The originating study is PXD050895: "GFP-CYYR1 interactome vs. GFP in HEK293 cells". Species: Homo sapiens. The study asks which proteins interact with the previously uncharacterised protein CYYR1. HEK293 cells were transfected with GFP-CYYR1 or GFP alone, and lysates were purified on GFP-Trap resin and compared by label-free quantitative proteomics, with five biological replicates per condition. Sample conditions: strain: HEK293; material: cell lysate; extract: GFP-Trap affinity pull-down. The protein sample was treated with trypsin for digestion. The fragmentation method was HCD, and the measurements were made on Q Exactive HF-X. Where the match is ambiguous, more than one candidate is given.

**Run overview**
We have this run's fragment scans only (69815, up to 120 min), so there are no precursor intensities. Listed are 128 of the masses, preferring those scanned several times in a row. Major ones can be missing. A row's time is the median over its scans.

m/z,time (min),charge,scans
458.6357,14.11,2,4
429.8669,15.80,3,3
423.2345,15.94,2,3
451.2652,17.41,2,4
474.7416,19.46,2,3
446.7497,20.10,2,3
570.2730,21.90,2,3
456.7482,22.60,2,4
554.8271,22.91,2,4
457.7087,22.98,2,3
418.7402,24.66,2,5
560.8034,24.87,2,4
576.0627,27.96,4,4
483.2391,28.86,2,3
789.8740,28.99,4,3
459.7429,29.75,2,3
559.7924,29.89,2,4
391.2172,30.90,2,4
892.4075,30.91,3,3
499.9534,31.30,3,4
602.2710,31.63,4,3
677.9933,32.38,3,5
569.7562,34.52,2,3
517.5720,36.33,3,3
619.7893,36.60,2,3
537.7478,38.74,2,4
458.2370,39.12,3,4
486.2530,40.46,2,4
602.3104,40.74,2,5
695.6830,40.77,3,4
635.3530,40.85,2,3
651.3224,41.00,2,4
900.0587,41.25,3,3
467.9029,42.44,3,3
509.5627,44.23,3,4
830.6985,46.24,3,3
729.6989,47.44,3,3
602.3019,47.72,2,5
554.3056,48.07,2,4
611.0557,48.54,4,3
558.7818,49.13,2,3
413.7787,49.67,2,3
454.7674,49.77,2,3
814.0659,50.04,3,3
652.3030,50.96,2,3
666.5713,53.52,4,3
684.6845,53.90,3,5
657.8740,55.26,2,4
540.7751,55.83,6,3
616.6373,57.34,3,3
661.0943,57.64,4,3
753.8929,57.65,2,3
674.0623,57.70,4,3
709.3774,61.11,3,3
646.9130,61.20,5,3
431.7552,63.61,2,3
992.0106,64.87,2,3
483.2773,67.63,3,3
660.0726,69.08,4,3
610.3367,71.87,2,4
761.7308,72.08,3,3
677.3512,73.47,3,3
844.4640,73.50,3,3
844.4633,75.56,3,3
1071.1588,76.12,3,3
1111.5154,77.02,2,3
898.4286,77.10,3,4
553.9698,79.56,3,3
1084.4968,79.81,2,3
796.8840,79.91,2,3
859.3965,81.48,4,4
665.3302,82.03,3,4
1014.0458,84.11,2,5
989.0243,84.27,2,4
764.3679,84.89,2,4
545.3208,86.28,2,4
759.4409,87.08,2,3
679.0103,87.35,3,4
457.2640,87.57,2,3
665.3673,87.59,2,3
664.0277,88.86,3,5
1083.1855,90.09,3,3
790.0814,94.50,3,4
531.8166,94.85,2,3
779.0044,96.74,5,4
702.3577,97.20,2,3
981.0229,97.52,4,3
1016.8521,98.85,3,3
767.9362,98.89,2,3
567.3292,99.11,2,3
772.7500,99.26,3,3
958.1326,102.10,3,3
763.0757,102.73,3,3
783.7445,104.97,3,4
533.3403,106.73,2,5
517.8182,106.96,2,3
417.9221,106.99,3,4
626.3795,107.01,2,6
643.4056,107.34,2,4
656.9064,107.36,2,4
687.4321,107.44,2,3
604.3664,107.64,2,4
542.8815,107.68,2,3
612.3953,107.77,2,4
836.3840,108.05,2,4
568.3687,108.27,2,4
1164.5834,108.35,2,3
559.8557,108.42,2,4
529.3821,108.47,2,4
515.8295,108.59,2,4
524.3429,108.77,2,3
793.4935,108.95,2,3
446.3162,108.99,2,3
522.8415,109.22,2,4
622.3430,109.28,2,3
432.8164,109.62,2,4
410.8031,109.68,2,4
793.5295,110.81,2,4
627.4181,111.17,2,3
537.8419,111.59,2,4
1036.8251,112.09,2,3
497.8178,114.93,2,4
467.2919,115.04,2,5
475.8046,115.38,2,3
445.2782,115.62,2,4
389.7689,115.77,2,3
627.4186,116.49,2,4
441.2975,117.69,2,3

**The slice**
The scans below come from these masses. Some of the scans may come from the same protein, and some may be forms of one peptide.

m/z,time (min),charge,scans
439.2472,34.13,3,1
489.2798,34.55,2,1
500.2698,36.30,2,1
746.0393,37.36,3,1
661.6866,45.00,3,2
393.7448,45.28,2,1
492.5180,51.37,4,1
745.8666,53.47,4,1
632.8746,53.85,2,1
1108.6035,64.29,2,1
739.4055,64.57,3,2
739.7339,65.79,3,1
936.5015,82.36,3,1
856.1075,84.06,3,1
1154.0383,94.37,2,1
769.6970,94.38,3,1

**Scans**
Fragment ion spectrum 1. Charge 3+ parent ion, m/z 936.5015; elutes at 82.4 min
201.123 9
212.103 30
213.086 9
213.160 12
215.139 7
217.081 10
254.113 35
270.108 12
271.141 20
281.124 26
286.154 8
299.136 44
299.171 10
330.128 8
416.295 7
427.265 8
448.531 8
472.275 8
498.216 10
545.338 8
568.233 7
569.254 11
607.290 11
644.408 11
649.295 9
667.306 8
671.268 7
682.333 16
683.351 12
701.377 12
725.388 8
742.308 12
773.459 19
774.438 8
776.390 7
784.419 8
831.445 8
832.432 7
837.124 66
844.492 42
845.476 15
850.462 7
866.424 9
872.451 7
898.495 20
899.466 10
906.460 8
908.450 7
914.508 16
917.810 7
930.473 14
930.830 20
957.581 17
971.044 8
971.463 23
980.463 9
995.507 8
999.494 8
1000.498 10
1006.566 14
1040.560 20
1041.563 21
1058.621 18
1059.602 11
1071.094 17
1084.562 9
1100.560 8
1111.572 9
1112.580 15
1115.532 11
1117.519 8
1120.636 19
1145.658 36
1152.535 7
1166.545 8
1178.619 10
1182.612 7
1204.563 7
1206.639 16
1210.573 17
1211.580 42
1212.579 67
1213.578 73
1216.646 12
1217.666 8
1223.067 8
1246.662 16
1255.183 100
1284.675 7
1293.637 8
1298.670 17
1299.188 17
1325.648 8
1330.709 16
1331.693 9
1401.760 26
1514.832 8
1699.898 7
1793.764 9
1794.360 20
Leading candidate: GGPSPGDVEAIKNAIANASTLAEVERLK - confident
Annotated peaks:
ion	m/z
y3	416.30
y4	545.34
y5	644.41
y6	773.46
y7	844.49
y8	957.58
y9	1058.62
y10	1145.66
y12	1330.71
y13	1401.76
y13++	701.38
y14	1514.83
y16	1699.90
y16++	850.46
y17++	914.51
y18++	971.04
y19++	1006.57
y20++	1071.09
y21++	1120.64
y23++	1206.64
y24++	1255.18
y25++	1298.67
b3	212.10
b4	299.14
b7	568.23
b8	667.31
b11	980.46
b14	1293.64
y24-NH3++	1246.66
b4-H2O	281.12
b8-H2O	649.30
b19-H2O++	866.42
a4	271.14
p-NH3+++	930.83
int. PGD	270.11
int. NAI	299.17
int. AIKN	427.27
int. PGDVE	498.22
int. PGDVEA	569.25

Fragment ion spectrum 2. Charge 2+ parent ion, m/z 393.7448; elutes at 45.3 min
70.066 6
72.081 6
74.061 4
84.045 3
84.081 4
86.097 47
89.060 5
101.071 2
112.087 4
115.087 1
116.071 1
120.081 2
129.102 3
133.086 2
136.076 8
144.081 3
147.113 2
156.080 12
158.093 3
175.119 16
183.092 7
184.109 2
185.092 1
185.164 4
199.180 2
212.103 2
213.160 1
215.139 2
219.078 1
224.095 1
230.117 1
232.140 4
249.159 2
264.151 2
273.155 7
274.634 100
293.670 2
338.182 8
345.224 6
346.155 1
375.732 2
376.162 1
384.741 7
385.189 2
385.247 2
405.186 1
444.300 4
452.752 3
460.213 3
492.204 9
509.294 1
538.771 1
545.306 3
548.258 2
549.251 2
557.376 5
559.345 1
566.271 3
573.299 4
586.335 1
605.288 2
Leading candidate: QTLVIGR - leaning
Annotated peaks:
ion	m/z
y1	175.12
y2	232.14
y3	345.22
y5	557.38
y1-NH3	158.09
b2-H2O	212.10
a1	101.07
p-H2O++	384.74
V immonium	72.08
T immonium	74.06
Q-NH3 immonium	84.05
L/I immonium	86.10
R-NH3 immonium	112.09

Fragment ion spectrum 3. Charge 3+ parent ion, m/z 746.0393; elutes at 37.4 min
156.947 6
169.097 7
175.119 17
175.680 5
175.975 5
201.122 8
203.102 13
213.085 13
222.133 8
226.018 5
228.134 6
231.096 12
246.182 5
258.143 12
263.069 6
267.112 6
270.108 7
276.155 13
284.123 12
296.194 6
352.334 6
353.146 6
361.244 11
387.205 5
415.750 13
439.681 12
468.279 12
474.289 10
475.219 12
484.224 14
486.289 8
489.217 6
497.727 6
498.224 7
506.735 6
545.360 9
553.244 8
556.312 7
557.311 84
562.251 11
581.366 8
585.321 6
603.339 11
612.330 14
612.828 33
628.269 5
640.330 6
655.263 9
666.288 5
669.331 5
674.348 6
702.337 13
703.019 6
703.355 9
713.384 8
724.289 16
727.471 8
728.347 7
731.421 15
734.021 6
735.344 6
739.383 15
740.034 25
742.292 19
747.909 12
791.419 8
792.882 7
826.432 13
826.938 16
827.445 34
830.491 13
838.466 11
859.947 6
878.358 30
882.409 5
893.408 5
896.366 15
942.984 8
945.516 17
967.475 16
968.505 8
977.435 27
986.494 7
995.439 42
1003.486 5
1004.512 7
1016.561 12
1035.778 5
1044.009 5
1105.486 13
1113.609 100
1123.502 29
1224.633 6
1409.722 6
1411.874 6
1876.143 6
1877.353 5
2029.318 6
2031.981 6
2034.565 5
Leading candidate: ETGTEHSPGVQPADVKEVVEK - confident
Annotated peaks:
ion	m/z
y2	276.16
y4	474.29
y5	603.34
y6	731.42
y7	830.49
y7++	415.75
y8	945.52
y9	1016.56
y10	1113.61
y10++	557.31
y14++	747.91
y15++	791.42
y16++	859.95
y20+++	703.02
b2	231.10
b6	655.26
b7	742.29
b9	896.37
b10	995.44
b10++	498.22
b11	1123.50
b11++	562.25
y2-H2O	258.14
y5-H2O	585.32
y11-NH3	1224.63
y11-H2O++	612.33
y11-NH3++	612.83
y14-NH3++	739.38
b2-H2O	213.09
b3-H2O	270.11
b7-H2O	724.29
b9-H2O	878.36
b9-H2O++	439.68
b10-H2O	977.44
b10-H2O++	489.22
b11-H2O	1105.49
b11-H2O++	553.24
a2	203.10
p-H2O+++	740.03
int. PA	169.10
int. VQ	228.13
int. PAD	284.12
int. PADVKE	640.33
y20+++ isotope	703.36

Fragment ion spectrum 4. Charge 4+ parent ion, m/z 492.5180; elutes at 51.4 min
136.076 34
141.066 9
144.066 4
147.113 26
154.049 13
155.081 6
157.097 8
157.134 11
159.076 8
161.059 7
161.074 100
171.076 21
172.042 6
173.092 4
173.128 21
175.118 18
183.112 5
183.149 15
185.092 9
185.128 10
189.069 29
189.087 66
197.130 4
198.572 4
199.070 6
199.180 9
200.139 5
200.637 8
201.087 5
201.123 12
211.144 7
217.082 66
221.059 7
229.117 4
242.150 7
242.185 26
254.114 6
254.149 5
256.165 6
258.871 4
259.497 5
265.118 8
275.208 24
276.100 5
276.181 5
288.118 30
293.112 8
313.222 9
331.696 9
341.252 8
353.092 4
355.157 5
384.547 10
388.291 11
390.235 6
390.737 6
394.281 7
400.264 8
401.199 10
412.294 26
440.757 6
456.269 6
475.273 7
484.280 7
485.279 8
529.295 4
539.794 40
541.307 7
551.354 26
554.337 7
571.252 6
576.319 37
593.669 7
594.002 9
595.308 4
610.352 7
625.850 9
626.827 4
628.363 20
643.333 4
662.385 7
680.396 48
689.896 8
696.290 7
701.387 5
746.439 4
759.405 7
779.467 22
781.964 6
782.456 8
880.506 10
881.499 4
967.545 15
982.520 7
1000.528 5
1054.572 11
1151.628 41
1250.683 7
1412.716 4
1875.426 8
Leading candidate: GMSEALKVPSSTVEYLKK - confident
Annotated peaks:
ion	m/z
y1	147.11
y2	275.21
y3	388.29
y4	551.35
y4++	276.18
y5	680.40
y6	779.47
y6++	390.24
y7	880.51
y7++	440.76
y8	967.55
y8++	484.28
y9	1054.57
y10	1151.63
y10++	576.32
y10+++	384.55
y11	1250.68
y11++	625.85
y12++	689.90
y13++	746.44
y14++	781.96
y16+++	593.67
b2	189.07
b3	276.10
b10	1000.53
y5-H2O	662.39
y5-H2O++	331.70
y8-H2O++	475.27
y16-NH3++	881.50
b6-H2O	571.25
b10-H2O	982.52
a2	161.07
int. PS-CO	157.10
int. AL-CO	157.13
int. ST-H2O	171.08
int. EA-CO	173.09
int. TV-CO	173.13
int. TV-H2O	183.11
int. PS	185.09
int. AL	185.13
int. ST	189.09
int. VP	197.13
int. SE-H2O	199.07
int. EA	201.09
int. TV	201.12
int. SE	217.08
int. VE	229.12
int. LK	242.19
int. EY-CO	265.12
int. SEA	288.12
int. EY	293.11
int. ALK	313.22
int. LKV	341.25
int. ALKV	412.29
Y immonium	136.08
y6++ isotope	390.74
y16+++ isotope	594.00

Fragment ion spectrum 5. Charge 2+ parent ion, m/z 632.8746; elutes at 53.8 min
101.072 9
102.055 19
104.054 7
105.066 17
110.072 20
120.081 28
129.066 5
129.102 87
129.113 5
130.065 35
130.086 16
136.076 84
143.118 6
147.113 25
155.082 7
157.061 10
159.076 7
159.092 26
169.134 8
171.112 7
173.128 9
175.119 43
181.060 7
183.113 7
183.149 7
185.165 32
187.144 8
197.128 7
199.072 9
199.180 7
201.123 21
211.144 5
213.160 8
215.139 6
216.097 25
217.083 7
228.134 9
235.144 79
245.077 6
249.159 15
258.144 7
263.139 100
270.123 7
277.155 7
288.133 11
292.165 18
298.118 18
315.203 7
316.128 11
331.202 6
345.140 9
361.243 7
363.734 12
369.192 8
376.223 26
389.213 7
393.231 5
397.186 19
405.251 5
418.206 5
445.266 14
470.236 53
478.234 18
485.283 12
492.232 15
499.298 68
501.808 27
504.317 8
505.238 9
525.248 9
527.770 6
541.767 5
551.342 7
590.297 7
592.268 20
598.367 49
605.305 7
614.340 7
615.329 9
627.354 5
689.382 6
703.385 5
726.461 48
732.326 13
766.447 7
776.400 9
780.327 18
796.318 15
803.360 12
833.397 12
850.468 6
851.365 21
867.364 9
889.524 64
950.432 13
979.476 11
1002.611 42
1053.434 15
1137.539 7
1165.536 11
Leading candidate: YVIYKVPQVR - confident
Annotated peaks:
ion	m/z
y1	175.12
y4	499.30
y5	598.37
y6	726.46
y6++	363.73
y7	889.52
y7++	445.27
y8	1002.61
y8++	501.81
y9++	551.34
b2	263.14
b3	376.22
b6	766.45
a2	235.14
int. IYK	405.25
int. VIYK	504.32
Q immonium	101.07
R immonium	129.11
Y immonium	136.08

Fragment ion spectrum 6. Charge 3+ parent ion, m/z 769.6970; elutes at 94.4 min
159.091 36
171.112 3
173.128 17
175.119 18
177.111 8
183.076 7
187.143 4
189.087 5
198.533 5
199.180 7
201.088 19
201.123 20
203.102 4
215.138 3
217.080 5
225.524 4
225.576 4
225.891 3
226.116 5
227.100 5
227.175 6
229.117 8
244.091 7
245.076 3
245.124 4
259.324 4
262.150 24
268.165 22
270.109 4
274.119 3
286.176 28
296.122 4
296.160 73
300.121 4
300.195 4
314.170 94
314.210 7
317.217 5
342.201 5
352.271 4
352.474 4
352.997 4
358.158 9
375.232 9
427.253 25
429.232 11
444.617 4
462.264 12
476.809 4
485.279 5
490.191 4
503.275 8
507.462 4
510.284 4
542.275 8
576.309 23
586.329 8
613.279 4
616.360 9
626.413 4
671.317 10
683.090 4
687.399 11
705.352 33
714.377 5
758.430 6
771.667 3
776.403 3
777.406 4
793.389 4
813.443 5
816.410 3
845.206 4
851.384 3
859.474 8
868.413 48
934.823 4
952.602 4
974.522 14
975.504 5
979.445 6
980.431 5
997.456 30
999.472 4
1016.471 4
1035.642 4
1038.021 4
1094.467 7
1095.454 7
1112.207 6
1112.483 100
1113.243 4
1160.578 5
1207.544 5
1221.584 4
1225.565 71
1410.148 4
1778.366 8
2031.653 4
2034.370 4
Leading candidate: TDWSLSDVDQWDTAALADGIK - fairly confident
Annotated peaks:
ion	m/z
y3	317.22
y5	503.28
y6	616.36
y7	687.40
y8	758.43
y9	859.47
y10	974.52
y11	1160.58
b2	217.08
b4	490.19
y3-NH3	300.20
y5-H2O	485.28
a2	189.09
W immonium	159.09

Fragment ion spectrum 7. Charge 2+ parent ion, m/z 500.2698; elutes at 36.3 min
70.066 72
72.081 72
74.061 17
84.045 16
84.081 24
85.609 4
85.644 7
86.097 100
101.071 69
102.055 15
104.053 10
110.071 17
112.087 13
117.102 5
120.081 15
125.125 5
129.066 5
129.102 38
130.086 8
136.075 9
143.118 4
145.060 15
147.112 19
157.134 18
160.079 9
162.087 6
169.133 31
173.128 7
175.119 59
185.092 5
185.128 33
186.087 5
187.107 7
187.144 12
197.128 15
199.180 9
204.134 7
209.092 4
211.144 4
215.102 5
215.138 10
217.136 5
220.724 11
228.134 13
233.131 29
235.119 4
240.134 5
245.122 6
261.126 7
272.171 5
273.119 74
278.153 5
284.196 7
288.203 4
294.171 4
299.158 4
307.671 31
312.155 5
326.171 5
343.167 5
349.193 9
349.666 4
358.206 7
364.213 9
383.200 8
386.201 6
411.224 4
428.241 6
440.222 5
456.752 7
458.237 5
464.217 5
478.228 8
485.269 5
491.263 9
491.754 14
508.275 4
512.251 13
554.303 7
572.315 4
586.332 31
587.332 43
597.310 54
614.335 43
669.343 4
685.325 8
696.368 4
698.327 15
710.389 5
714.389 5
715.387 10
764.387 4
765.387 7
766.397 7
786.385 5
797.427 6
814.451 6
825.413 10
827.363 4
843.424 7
Leading candidate: SGQIPGRER - confident
Annotated peaks:
ion	m/z
y1	175.12
y5	614.34
y5++	307.67
y6++	364.21
y7++	428.24
y8++	456.75
b2	145.06
b3	273.12
b4	386.20
b7	696.37
b8	825.41
y5-NH3	597.31
y5-NH3++	299.16
y6-NH3	710.39
a3	245.12
a4	358.21
a8	797.43
p-H2O++	491.26
p-NH3++	491.75
int. PGRE	440.22
P immonium	70.07
E-H2O immonium	84.05
L/I immonium	86.10
Q immonium	101.07
E immonium	102.06
R-NH3 immonium	112.09

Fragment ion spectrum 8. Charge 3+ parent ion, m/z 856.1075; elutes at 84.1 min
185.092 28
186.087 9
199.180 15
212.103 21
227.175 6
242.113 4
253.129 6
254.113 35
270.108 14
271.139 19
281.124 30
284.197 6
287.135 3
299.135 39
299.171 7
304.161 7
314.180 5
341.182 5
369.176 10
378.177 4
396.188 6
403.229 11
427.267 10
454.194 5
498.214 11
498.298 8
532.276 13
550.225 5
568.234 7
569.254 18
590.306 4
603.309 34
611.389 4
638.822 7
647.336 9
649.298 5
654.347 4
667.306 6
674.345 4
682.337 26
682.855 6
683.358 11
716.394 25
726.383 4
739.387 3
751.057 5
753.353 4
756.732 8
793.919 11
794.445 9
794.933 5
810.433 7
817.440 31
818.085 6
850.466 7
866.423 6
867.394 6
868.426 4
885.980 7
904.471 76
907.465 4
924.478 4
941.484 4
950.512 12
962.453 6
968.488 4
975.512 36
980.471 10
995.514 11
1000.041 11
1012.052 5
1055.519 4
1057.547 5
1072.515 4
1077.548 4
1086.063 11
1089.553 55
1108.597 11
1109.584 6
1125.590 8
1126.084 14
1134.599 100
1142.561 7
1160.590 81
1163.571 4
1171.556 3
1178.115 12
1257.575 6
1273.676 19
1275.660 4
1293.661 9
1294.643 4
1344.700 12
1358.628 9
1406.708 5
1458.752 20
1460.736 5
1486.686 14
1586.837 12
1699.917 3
Compared with scan 1, the neutral mass is about 241.18 Da lighter. Recurring here: that scan's b3, b4, b7, b8, b11 and b14. Shifted by that mass: scan 1's y4 to 304.16 (y2 here), y5 to 403.23 (y3 here), y6 to 532.28 (y4 here), y7 to 603.31 (y5 here), y8 to 716.39 (y6 here).
Leading candidate: GGPSPGDVEAIKNAIANASTLAEVER - confident
Annotated peaks:
ion	m/z
y2	304.16
y3	403.23
y4	532.28
y5	603.31
y6	716.39
y7	817.44
y8	904.47
y9	975.51
y10	1089.55
y11	1160.59
y12	1273.68
y13	1344.70
y14	1458.75
y15	1586.84
y15++	793.92
y16	1699.92
y16++	850.47
y17++	885.98
y18++	950.51
y19++	1000.04
y20++	1057.55
y21++	1086.06
y22++	1134.60
y23++	1178.12
b3	212.10
b4	299.14
b5	396.19
b7	568.23
b8	667.31
b10	867.39
b11	980.47
b14	1293.66
b14++	647.34
b15	1406.71
b16++	739.39
y2-NH3	287.14
y10-NH3	1072.52
y11-H2O	1142.56
y21-NH3++	1077.55
y22-H2O++	1125.59
y22-NH3++	1126.08
b4-H2O	281.12
b5-H2O	378.18
b7-H2O	550.23
b8-H2O	649.30
b11-H2O	962.45
b14-NH3++	638.82
b16-NH3	1460.74
b19-H2O++	866.42
a4	271.14
int. PS	185.09
int. NA	186.09
int. GPS	242.11
int. PGD	270.11
int. NAI	299.17
int. KNA	314.18
int. PGDV	369.18
int. AIKN	427.27
int. PSPGD	454.19
int. PGDVEA	569.25

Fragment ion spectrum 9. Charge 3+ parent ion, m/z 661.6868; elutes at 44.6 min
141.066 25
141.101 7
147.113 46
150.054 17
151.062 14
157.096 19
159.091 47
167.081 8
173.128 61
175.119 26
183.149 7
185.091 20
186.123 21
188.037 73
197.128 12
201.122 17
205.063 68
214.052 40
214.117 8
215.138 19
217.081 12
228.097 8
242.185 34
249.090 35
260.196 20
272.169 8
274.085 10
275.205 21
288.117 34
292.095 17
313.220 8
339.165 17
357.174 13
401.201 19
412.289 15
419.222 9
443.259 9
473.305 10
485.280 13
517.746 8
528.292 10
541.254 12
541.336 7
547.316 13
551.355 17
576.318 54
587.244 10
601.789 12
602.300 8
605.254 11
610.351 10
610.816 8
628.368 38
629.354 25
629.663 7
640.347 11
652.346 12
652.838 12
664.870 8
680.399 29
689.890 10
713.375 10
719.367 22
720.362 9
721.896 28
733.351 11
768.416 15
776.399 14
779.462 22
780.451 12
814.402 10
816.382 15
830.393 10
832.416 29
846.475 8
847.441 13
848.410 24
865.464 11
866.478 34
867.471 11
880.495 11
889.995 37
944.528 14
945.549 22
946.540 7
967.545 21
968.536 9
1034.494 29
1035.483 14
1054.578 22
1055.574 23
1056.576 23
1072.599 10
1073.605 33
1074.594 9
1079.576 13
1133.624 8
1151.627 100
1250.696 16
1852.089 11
Relative to scan 4, the neutral mass is about 16.00 Da heavier. The peaks in common include that scan's y5, y6, y8, y9, y10, y10++, y11 and y12++. Shifted by that mass: that scan's b2 to 205.06, b3 to 292.10.
Leading candidate: GM[+15.9949]SEALKVPSSTVEYLKK - confident
Annotated peaks:
ion	m/z
y1	147.11
y2	275.21
y4	551.36
y5	680.40
y6	779.46
y8	967.55
y9	1054.58
y10	1151.63
y10++	576.32
y11	1250.70
y12++	689.89
y15++	846.48
y16++	890.00
b2	205.06
b3	292.10
b6	605.25
b7	733.35
b8	832.42
y10-H2O	1133.62
b2-CH4SO	141.07
b3-CH4SO	228.10
b3-H2O	274.09
b6-H2O	587.24
b8-H2O	814.40
int. SEA	288.12
int. ALK	313.22
int. SEAL	401.20
int. ALKV	412.29
y9 isotope	1055.57
y9 2nd isotope	1056.58

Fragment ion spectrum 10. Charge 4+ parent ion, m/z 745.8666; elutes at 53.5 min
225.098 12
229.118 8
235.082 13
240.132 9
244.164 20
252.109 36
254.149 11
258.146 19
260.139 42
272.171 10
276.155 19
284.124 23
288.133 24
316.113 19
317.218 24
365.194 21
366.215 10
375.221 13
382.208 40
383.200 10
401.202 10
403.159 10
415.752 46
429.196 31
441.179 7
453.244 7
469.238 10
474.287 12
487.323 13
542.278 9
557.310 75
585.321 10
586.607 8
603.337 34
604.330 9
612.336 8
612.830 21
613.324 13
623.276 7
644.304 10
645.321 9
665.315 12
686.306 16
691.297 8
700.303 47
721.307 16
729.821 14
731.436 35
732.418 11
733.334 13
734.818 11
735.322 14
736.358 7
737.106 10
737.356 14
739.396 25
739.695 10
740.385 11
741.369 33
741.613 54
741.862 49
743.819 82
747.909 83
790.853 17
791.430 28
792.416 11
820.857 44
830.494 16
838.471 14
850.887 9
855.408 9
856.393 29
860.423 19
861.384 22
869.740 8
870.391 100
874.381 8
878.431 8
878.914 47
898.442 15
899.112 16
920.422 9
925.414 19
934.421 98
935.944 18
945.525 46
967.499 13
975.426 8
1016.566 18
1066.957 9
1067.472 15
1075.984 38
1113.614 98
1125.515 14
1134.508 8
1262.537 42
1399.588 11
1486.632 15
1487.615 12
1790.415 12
Compared with scan 3, this peptide measures about 744.34 Da heavier. The peaks in common include scan 3's y7, y7++, y8, y9, y10, y10++, y14++ and y15++. Moved by the same mass, divided by the ion's charge: that scan's b2 to 975.43 (b7 here), b6 to 1399.59 (b11 here), b7 to 1486.63 (b12 here), b10++ to 870.39 (b15++ here), b11++ to 934.42 (b16++ here).
Leading candidate: TWDWRETGTEHSPGVQPADVKEVVEK - confident
Annotated peaks:
ion	m/z
y2	276.16
y3	375.22
y4	474.29
y5	603.34
y6	731.44
y6++	366.22
y7	830.49
y7++	415.75
y8	945.53
y9	1016.57
y10	1113.61
y10++	557.31
y14++	747.91
y15++	791.43
y24+++	898.44
b2	288.13
b3	403.16
b6	874.38
b7	975.43
b10	1262.54
b11	1399.59
b11++	700.30
b12	1486.63
b12++	743.82
b14++	820.86
b15++	870.39
b16++	934.42
b16+++	623.28
b19++	1075.98
b20++	1125.52
y2-H2O	258.15
y5-H2O	585.32
y11-H2O++	612.34
y11-NH3++	612.83
y14-NH3++	739.40
b11-H2O++	691.30
b12-H2O++	734.82
b15-H2O++	861.38
b16-H2O++	925.41
b19-H2O++	1066.96
b19-NH3++	1067.47
a2	260.14
p-H2O++++	741.37
p-NH3++++	741.61
int. HS	225.10
int. EV	229.12
int. PGV	254.15
int. PAD	284.12
int. PGVQ	382.21
b12-H2O++ isotope	735.32
p-NH3++++ isotope	741.86

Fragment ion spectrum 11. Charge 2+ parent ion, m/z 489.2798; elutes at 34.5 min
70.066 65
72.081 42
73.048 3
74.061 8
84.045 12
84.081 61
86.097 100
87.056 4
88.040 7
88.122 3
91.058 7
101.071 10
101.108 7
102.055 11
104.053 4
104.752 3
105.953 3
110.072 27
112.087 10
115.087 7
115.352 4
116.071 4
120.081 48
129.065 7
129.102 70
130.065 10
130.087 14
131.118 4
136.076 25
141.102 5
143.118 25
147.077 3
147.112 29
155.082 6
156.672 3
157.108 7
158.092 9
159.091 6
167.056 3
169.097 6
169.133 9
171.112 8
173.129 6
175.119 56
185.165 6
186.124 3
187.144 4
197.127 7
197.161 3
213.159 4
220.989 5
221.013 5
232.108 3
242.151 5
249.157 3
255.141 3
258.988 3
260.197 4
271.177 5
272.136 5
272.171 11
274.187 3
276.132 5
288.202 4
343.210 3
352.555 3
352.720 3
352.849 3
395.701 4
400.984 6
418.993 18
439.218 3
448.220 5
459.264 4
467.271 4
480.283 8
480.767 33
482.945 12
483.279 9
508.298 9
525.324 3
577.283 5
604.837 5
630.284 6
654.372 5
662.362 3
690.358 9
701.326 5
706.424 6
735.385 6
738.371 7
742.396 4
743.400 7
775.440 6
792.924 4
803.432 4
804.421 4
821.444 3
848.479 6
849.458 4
Leading candidate: RDGTFLIR - confident
Annotated peaks:
ion	m/z
y1	175.12
y2	288.20
y6	706.42
y7	821.44
b2	272.14
b5	577.28
b6	690.36
b7	803.43
y1-H2O	157.11
y1-NH3	158.09
y2-NH3	271.18
y7-NH3	804.42
a6	662.36
p-H2O++	480.28
p-NH3++	480.77
T immonium	74.06
L/I immonium	86.10
D immonium	88.04
R-NH3 immonium	112.09
F immonium	120.08

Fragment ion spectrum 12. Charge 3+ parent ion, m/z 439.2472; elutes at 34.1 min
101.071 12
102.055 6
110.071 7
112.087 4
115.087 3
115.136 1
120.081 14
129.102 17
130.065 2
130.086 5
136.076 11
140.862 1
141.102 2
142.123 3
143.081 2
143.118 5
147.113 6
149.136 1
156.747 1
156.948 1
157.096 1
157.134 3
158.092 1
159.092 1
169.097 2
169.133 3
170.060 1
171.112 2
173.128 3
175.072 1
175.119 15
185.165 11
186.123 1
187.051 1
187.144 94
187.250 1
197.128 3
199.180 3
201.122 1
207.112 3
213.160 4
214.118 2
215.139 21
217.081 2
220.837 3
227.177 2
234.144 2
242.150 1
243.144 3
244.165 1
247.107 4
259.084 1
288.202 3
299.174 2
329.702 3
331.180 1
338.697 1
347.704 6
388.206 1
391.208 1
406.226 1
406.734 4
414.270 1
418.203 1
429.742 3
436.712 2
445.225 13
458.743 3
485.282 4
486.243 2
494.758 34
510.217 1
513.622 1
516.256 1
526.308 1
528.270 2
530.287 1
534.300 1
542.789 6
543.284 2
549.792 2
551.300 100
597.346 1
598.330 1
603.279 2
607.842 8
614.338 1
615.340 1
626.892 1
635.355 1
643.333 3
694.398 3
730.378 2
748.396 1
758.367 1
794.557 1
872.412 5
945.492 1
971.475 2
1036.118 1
Leading candidate: TLLVNNNRICR - confident
Annotated peaks:
ion	m/z
y1	175.12
y3	391.21
y5++	331.18
y6++	388.21
y7++	445.23
y8++	494.76
y9++	551.30
y10++	607.84
b2	215.14
y1-NH3	158.09
y4-NH3	530.29
y6-NH3	758.37
y7-NH3	872.41
y7-NH3++	436.71
y8-NH3	971.48
y8-NH3++	486.24
y9-NH3++	542.79
b2-H2O	197.13
a2	187.14
int. LV-CO	185.17
int. VN-CO	186.12
int. LL-CO	199.18
int. LV	213.16
int. VN	214.12
int. LL	227.18
R-NH3 immonium	112.09

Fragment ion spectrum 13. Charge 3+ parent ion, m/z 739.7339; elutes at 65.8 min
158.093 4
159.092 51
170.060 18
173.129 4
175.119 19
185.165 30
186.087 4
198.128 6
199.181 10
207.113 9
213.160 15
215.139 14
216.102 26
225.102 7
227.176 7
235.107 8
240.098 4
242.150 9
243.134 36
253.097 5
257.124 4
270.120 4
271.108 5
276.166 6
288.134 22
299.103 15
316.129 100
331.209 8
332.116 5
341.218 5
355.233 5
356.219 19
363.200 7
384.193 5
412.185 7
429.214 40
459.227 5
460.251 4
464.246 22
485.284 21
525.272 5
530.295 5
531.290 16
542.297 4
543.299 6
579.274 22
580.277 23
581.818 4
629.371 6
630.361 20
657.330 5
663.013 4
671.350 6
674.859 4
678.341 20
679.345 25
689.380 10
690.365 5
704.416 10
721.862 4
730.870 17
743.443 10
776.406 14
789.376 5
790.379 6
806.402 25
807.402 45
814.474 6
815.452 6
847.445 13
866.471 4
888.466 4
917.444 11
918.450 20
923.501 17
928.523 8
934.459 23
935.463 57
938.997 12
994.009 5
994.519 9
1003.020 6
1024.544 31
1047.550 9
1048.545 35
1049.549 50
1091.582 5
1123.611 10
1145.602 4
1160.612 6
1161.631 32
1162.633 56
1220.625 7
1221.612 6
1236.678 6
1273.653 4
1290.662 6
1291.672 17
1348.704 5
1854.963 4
Leading candidate: VLQTEQAVKEYNALVAQ[+0.9840]GVR - fairly confident
Annotated peaks:
ion	m/z
y1	175.12
y3	331.21
y4	460.25
y5	531.29
y6	630.36
y7	743.44
y8	814.47
y9	928.52
y10	1091.58
y11	1220.63
y12	1348.70
y12++	674.86
y16++	888.47
y17++	939.00
y18++	1003.02
b2	213.16
b3	341.22
y1-NH3	158.09
y18-H2O++	994.01
y18-NH3++	994.52
a2	185.17

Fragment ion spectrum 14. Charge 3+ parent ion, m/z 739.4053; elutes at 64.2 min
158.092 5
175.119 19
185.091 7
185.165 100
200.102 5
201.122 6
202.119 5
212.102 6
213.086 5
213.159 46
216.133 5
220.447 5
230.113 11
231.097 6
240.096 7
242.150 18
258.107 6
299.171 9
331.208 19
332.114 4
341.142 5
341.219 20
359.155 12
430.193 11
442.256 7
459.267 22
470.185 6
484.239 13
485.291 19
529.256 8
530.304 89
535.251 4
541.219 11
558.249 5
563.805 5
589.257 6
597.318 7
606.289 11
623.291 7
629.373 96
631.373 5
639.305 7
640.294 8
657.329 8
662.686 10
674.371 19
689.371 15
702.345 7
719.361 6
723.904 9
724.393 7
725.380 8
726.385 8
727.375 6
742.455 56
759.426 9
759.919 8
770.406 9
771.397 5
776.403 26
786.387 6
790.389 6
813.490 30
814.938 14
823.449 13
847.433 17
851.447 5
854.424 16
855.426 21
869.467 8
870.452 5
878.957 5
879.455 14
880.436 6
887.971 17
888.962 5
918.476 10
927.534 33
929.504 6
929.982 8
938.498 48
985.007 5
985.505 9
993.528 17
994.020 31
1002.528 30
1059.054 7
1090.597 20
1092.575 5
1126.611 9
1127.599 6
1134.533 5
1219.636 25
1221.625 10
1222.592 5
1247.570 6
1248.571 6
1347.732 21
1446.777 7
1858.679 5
Relative to scan 13, the neutral mass is about 0.99 Da lighter. The peaks in common include that scan's b2, b3, y1 and y3. Moved by the same mass: scan 13's y4 to 459.27, y5 to 530.30, y6 to 629.37, y7 to 742.46, y8 to 813.49.
Leading candidate: VLQTEQAVKEYNALVAQGVR - confident
Annotated peaks:
ion	m/z
y1	175.12
y3	331.21
y4	459.27
y5	530.30
y6	629.37
y7	742.46
y8	813.49
y9	927.53
y10	1090.60
y11	1219.64
y12	1347.73
y12++	674.37
y13++	723.90
y14++	759.43
y15++	823.45
y16++	887.97
y17++	938.50
y18++	1002.53
y19++	1059.05
b2	213.16
b3	341.22
b7	770.41
b8	869.47
b10	1126.61
b10++	563.81
y1-NH3	158.09
y15-NH3++	814.94
y16-H2O++	878.96
y16-NH3++	879.46
y17-H2O++	929.50
y17-NH3++	929.98
y18-H2O++	993.53
y18-NH3++	994.02
a2	185.17
int. QA	200.10
int. QT-CO	202.12
int. QT-H2O	212.10
int. TE-H2O	213.09
int. QT	230.11
int. TE	231.10
int. EQ-H2O	240.10
int. LQ	242.15
int. EQ	258.11
int. QAV	299.17
int. QTE-H2O	341.14
int. QTE	359.16
int. TEQA	430.19
int. KEYN	535.25

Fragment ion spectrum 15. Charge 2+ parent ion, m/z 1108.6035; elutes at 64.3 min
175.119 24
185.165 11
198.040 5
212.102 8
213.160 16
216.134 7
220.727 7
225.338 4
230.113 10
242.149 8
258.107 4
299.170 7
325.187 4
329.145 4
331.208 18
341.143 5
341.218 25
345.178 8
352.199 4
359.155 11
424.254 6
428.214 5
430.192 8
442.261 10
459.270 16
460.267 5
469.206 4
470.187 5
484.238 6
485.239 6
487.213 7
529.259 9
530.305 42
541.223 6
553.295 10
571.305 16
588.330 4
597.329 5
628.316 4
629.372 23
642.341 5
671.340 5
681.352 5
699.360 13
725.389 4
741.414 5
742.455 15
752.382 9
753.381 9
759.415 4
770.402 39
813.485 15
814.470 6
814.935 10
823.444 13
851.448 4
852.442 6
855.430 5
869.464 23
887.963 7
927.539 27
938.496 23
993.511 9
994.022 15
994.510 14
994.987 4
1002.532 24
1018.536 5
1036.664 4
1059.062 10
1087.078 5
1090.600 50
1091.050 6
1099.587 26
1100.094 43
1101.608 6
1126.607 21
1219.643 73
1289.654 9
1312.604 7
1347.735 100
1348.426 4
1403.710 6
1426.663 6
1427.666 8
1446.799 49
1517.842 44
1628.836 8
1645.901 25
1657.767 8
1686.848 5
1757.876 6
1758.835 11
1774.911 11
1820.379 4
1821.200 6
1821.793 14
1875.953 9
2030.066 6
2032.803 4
The same neutral mass as scan 14, in a different charge state and at about the same time. Shared peaks include that scan's y11, y12, y14++, y15++, y16++, y17++, y18++ and y19++.
Leading candidate: VLQTEQAVKEYNALVAQGVR - confident
Annotated peaks:
ion	m/z
y1	175.12
y3	331.21
y4	459.27
y5	530.31
y6	629.37
y7	742.46
y8	813.49
y9	927.54
y10	1090.60
y11	1219.64
y12	1347.74
y13	1446.80
y14	1517.84
y14++	759.42
y15	1645.90
y15++	823.44
y16	1774.91
y16++	887.96
y17++	938.50
y18++	1002.53
y19++	1059.06
b2	213.16
b3	341.22
b4	442.26
b5	571.31
b6	699.36
b7	770.40
b8	869.46
b10	1126.61
b11	1289.65
b12	1403.71
y15-NH3++	814.94
y18-H2O++	993.51
y18-NH3++	994.02
b4-H2O	424.25
b5-H2O	553.30
b6-H2O	681.35
b7-H2O	752.38
b7-NH3	753.38
b8-H2O	851.45
b8-NH3	852.44
a2	185.17
p-H2O++	1099.59
p-NH3++	1100.09
int. QT-H2O	212.10
int. QT	230.11
int. LQ	242.15
int. EQ	258.11
int. QAV	299.17
int. EQA	329.15
int. QTE-H2O	341.14
int. QTE	359.16
int. EQAV	428.21
int. TEQA	430.19
int. QTEQ	487.21

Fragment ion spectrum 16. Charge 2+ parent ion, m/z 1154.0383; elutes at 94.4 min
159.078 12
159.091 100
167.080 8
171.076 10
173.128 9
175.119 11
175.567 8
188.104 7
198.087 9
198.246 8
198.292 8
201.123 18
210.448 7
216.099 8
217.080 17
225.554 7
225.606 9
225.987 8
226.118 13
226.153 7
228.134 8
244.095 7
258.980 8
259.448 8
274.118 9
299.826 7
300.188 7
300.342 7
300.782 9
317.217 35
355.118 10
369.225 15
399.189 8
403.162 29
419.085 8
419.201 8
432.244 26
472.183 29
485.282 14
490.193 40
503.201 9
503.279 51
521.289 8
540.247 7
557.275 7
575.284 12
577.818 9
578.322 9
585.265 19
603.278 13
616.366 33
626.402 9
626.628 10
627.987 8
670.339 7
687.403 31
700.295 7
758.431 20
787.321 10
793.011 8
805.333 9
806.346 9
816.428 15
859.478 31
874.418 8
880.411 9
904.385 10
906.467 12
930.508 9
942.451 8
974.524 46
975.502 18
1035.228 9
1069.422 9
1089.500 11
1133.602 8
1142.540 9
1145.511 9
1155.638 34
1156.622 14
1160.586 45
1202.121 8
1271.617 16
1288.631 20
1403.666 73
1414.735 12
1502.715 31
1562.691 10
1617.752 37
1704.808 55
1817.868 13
Same neutral mass as scan 6, in a different charge state and at about the same time. The peaks in common include that scan's y3, y5, y6, y7, y8, y9, y10 and y11.
Leading candidate: TDWSLSDVDQWDTAALADGIK - confident
Annotated peaks:
ion	m/z
y3	317.22
y4	432.24
y5	503.28
y6	616.37
y7	687.40
y8	758.43
y9	859.48
y10	974.52
y11	1160.59
y12	1288.63
y13	1403.67
y15	1617.75
y16	1704.81
y17	1817.87
b2	217.08
b3	403.16
b4	490.19
b5	603.28
b7	805.33
y3-NH3	300.19
y12-NH3	1271.62
b4-H2O	472.18
b5-H2O	585.27
b7-H2O	787.32
a5	575.28
p-NH3++	1145.51
int. SL-CO	173.13
int. SL	201.12
int. WS	274.12
W immonium	159.09

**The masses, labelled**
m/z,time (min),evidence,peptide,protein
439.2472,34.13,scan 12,TLLVNNNRICR,SNRPA1
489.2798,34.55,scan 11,RDGTFLIR,PIK3R2
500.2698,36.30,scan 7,SGQIPGRER,SNRPA1
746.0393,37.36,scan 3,ETGTEHSPGVQPADVKEVVEK,AAMDC
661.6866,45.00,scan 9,GM[+15.9949]SEALKVPSSTVEYLKK,AAMDC
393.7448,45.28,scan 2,QTLVIGR (uncertain),"AAMDC, if the peptide is right"
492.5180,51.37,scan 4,GMSEALKVPSSTVEYLKK,AAMDC
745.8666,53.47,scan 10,TWDWRETGTEHSPGVQPADVKEVVEK,AAMDC
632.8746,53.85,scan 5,YVIYKVPQVR,SNRPA1
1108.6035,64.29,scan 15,VLQTEQAVKEYNALVAQGVR,AAMDC
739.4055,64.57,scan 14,VLQTEQAVKEYNALVAQGVR,AAMDC
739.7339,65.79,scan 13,VLQTEQAVKEYNALVAQ[+0.9840]GVR,AAMDC
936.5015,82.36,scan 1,GGPSPGDVEAIKNAIANASTLAEVERLK,SNRPA1
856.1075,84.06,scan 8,GGPSPGDVEAIKNAIANASTLAEVER,SNRPA1
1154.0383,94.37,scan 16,TDWSLSDVDQWDTAALADGIK,PIK3R2
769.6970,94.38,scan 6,TDWSLSDVDQWDTAALADGIK,PIK3R2

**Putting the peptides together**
- Scans 1, 5, 7, 8 and 12: 5 peptides of U2 small nuclear ribonucleoprotein A' (SNRPA1, P09661). These scans cover residues 68-78, 134-143, 194-221 and 226-234 of its 255 residues.
- Scans 3, 4, 9, 10, 13, 14 and 15: 4 peptides of Mth938 domain-containing protein (AAMDC, Q9H7C9). These scans cover residues 35-60, 70-87 and 94-113 of its 122 residues. Scan 2 may belong here too.
- Scans 6, 11 and 16: 2 peptides of Phosphatidylinositol 3-kinase regulatory subunit beta (PIK3R2, O00459). These scans cover residues 155-175 and 640-647 of its 728 residues.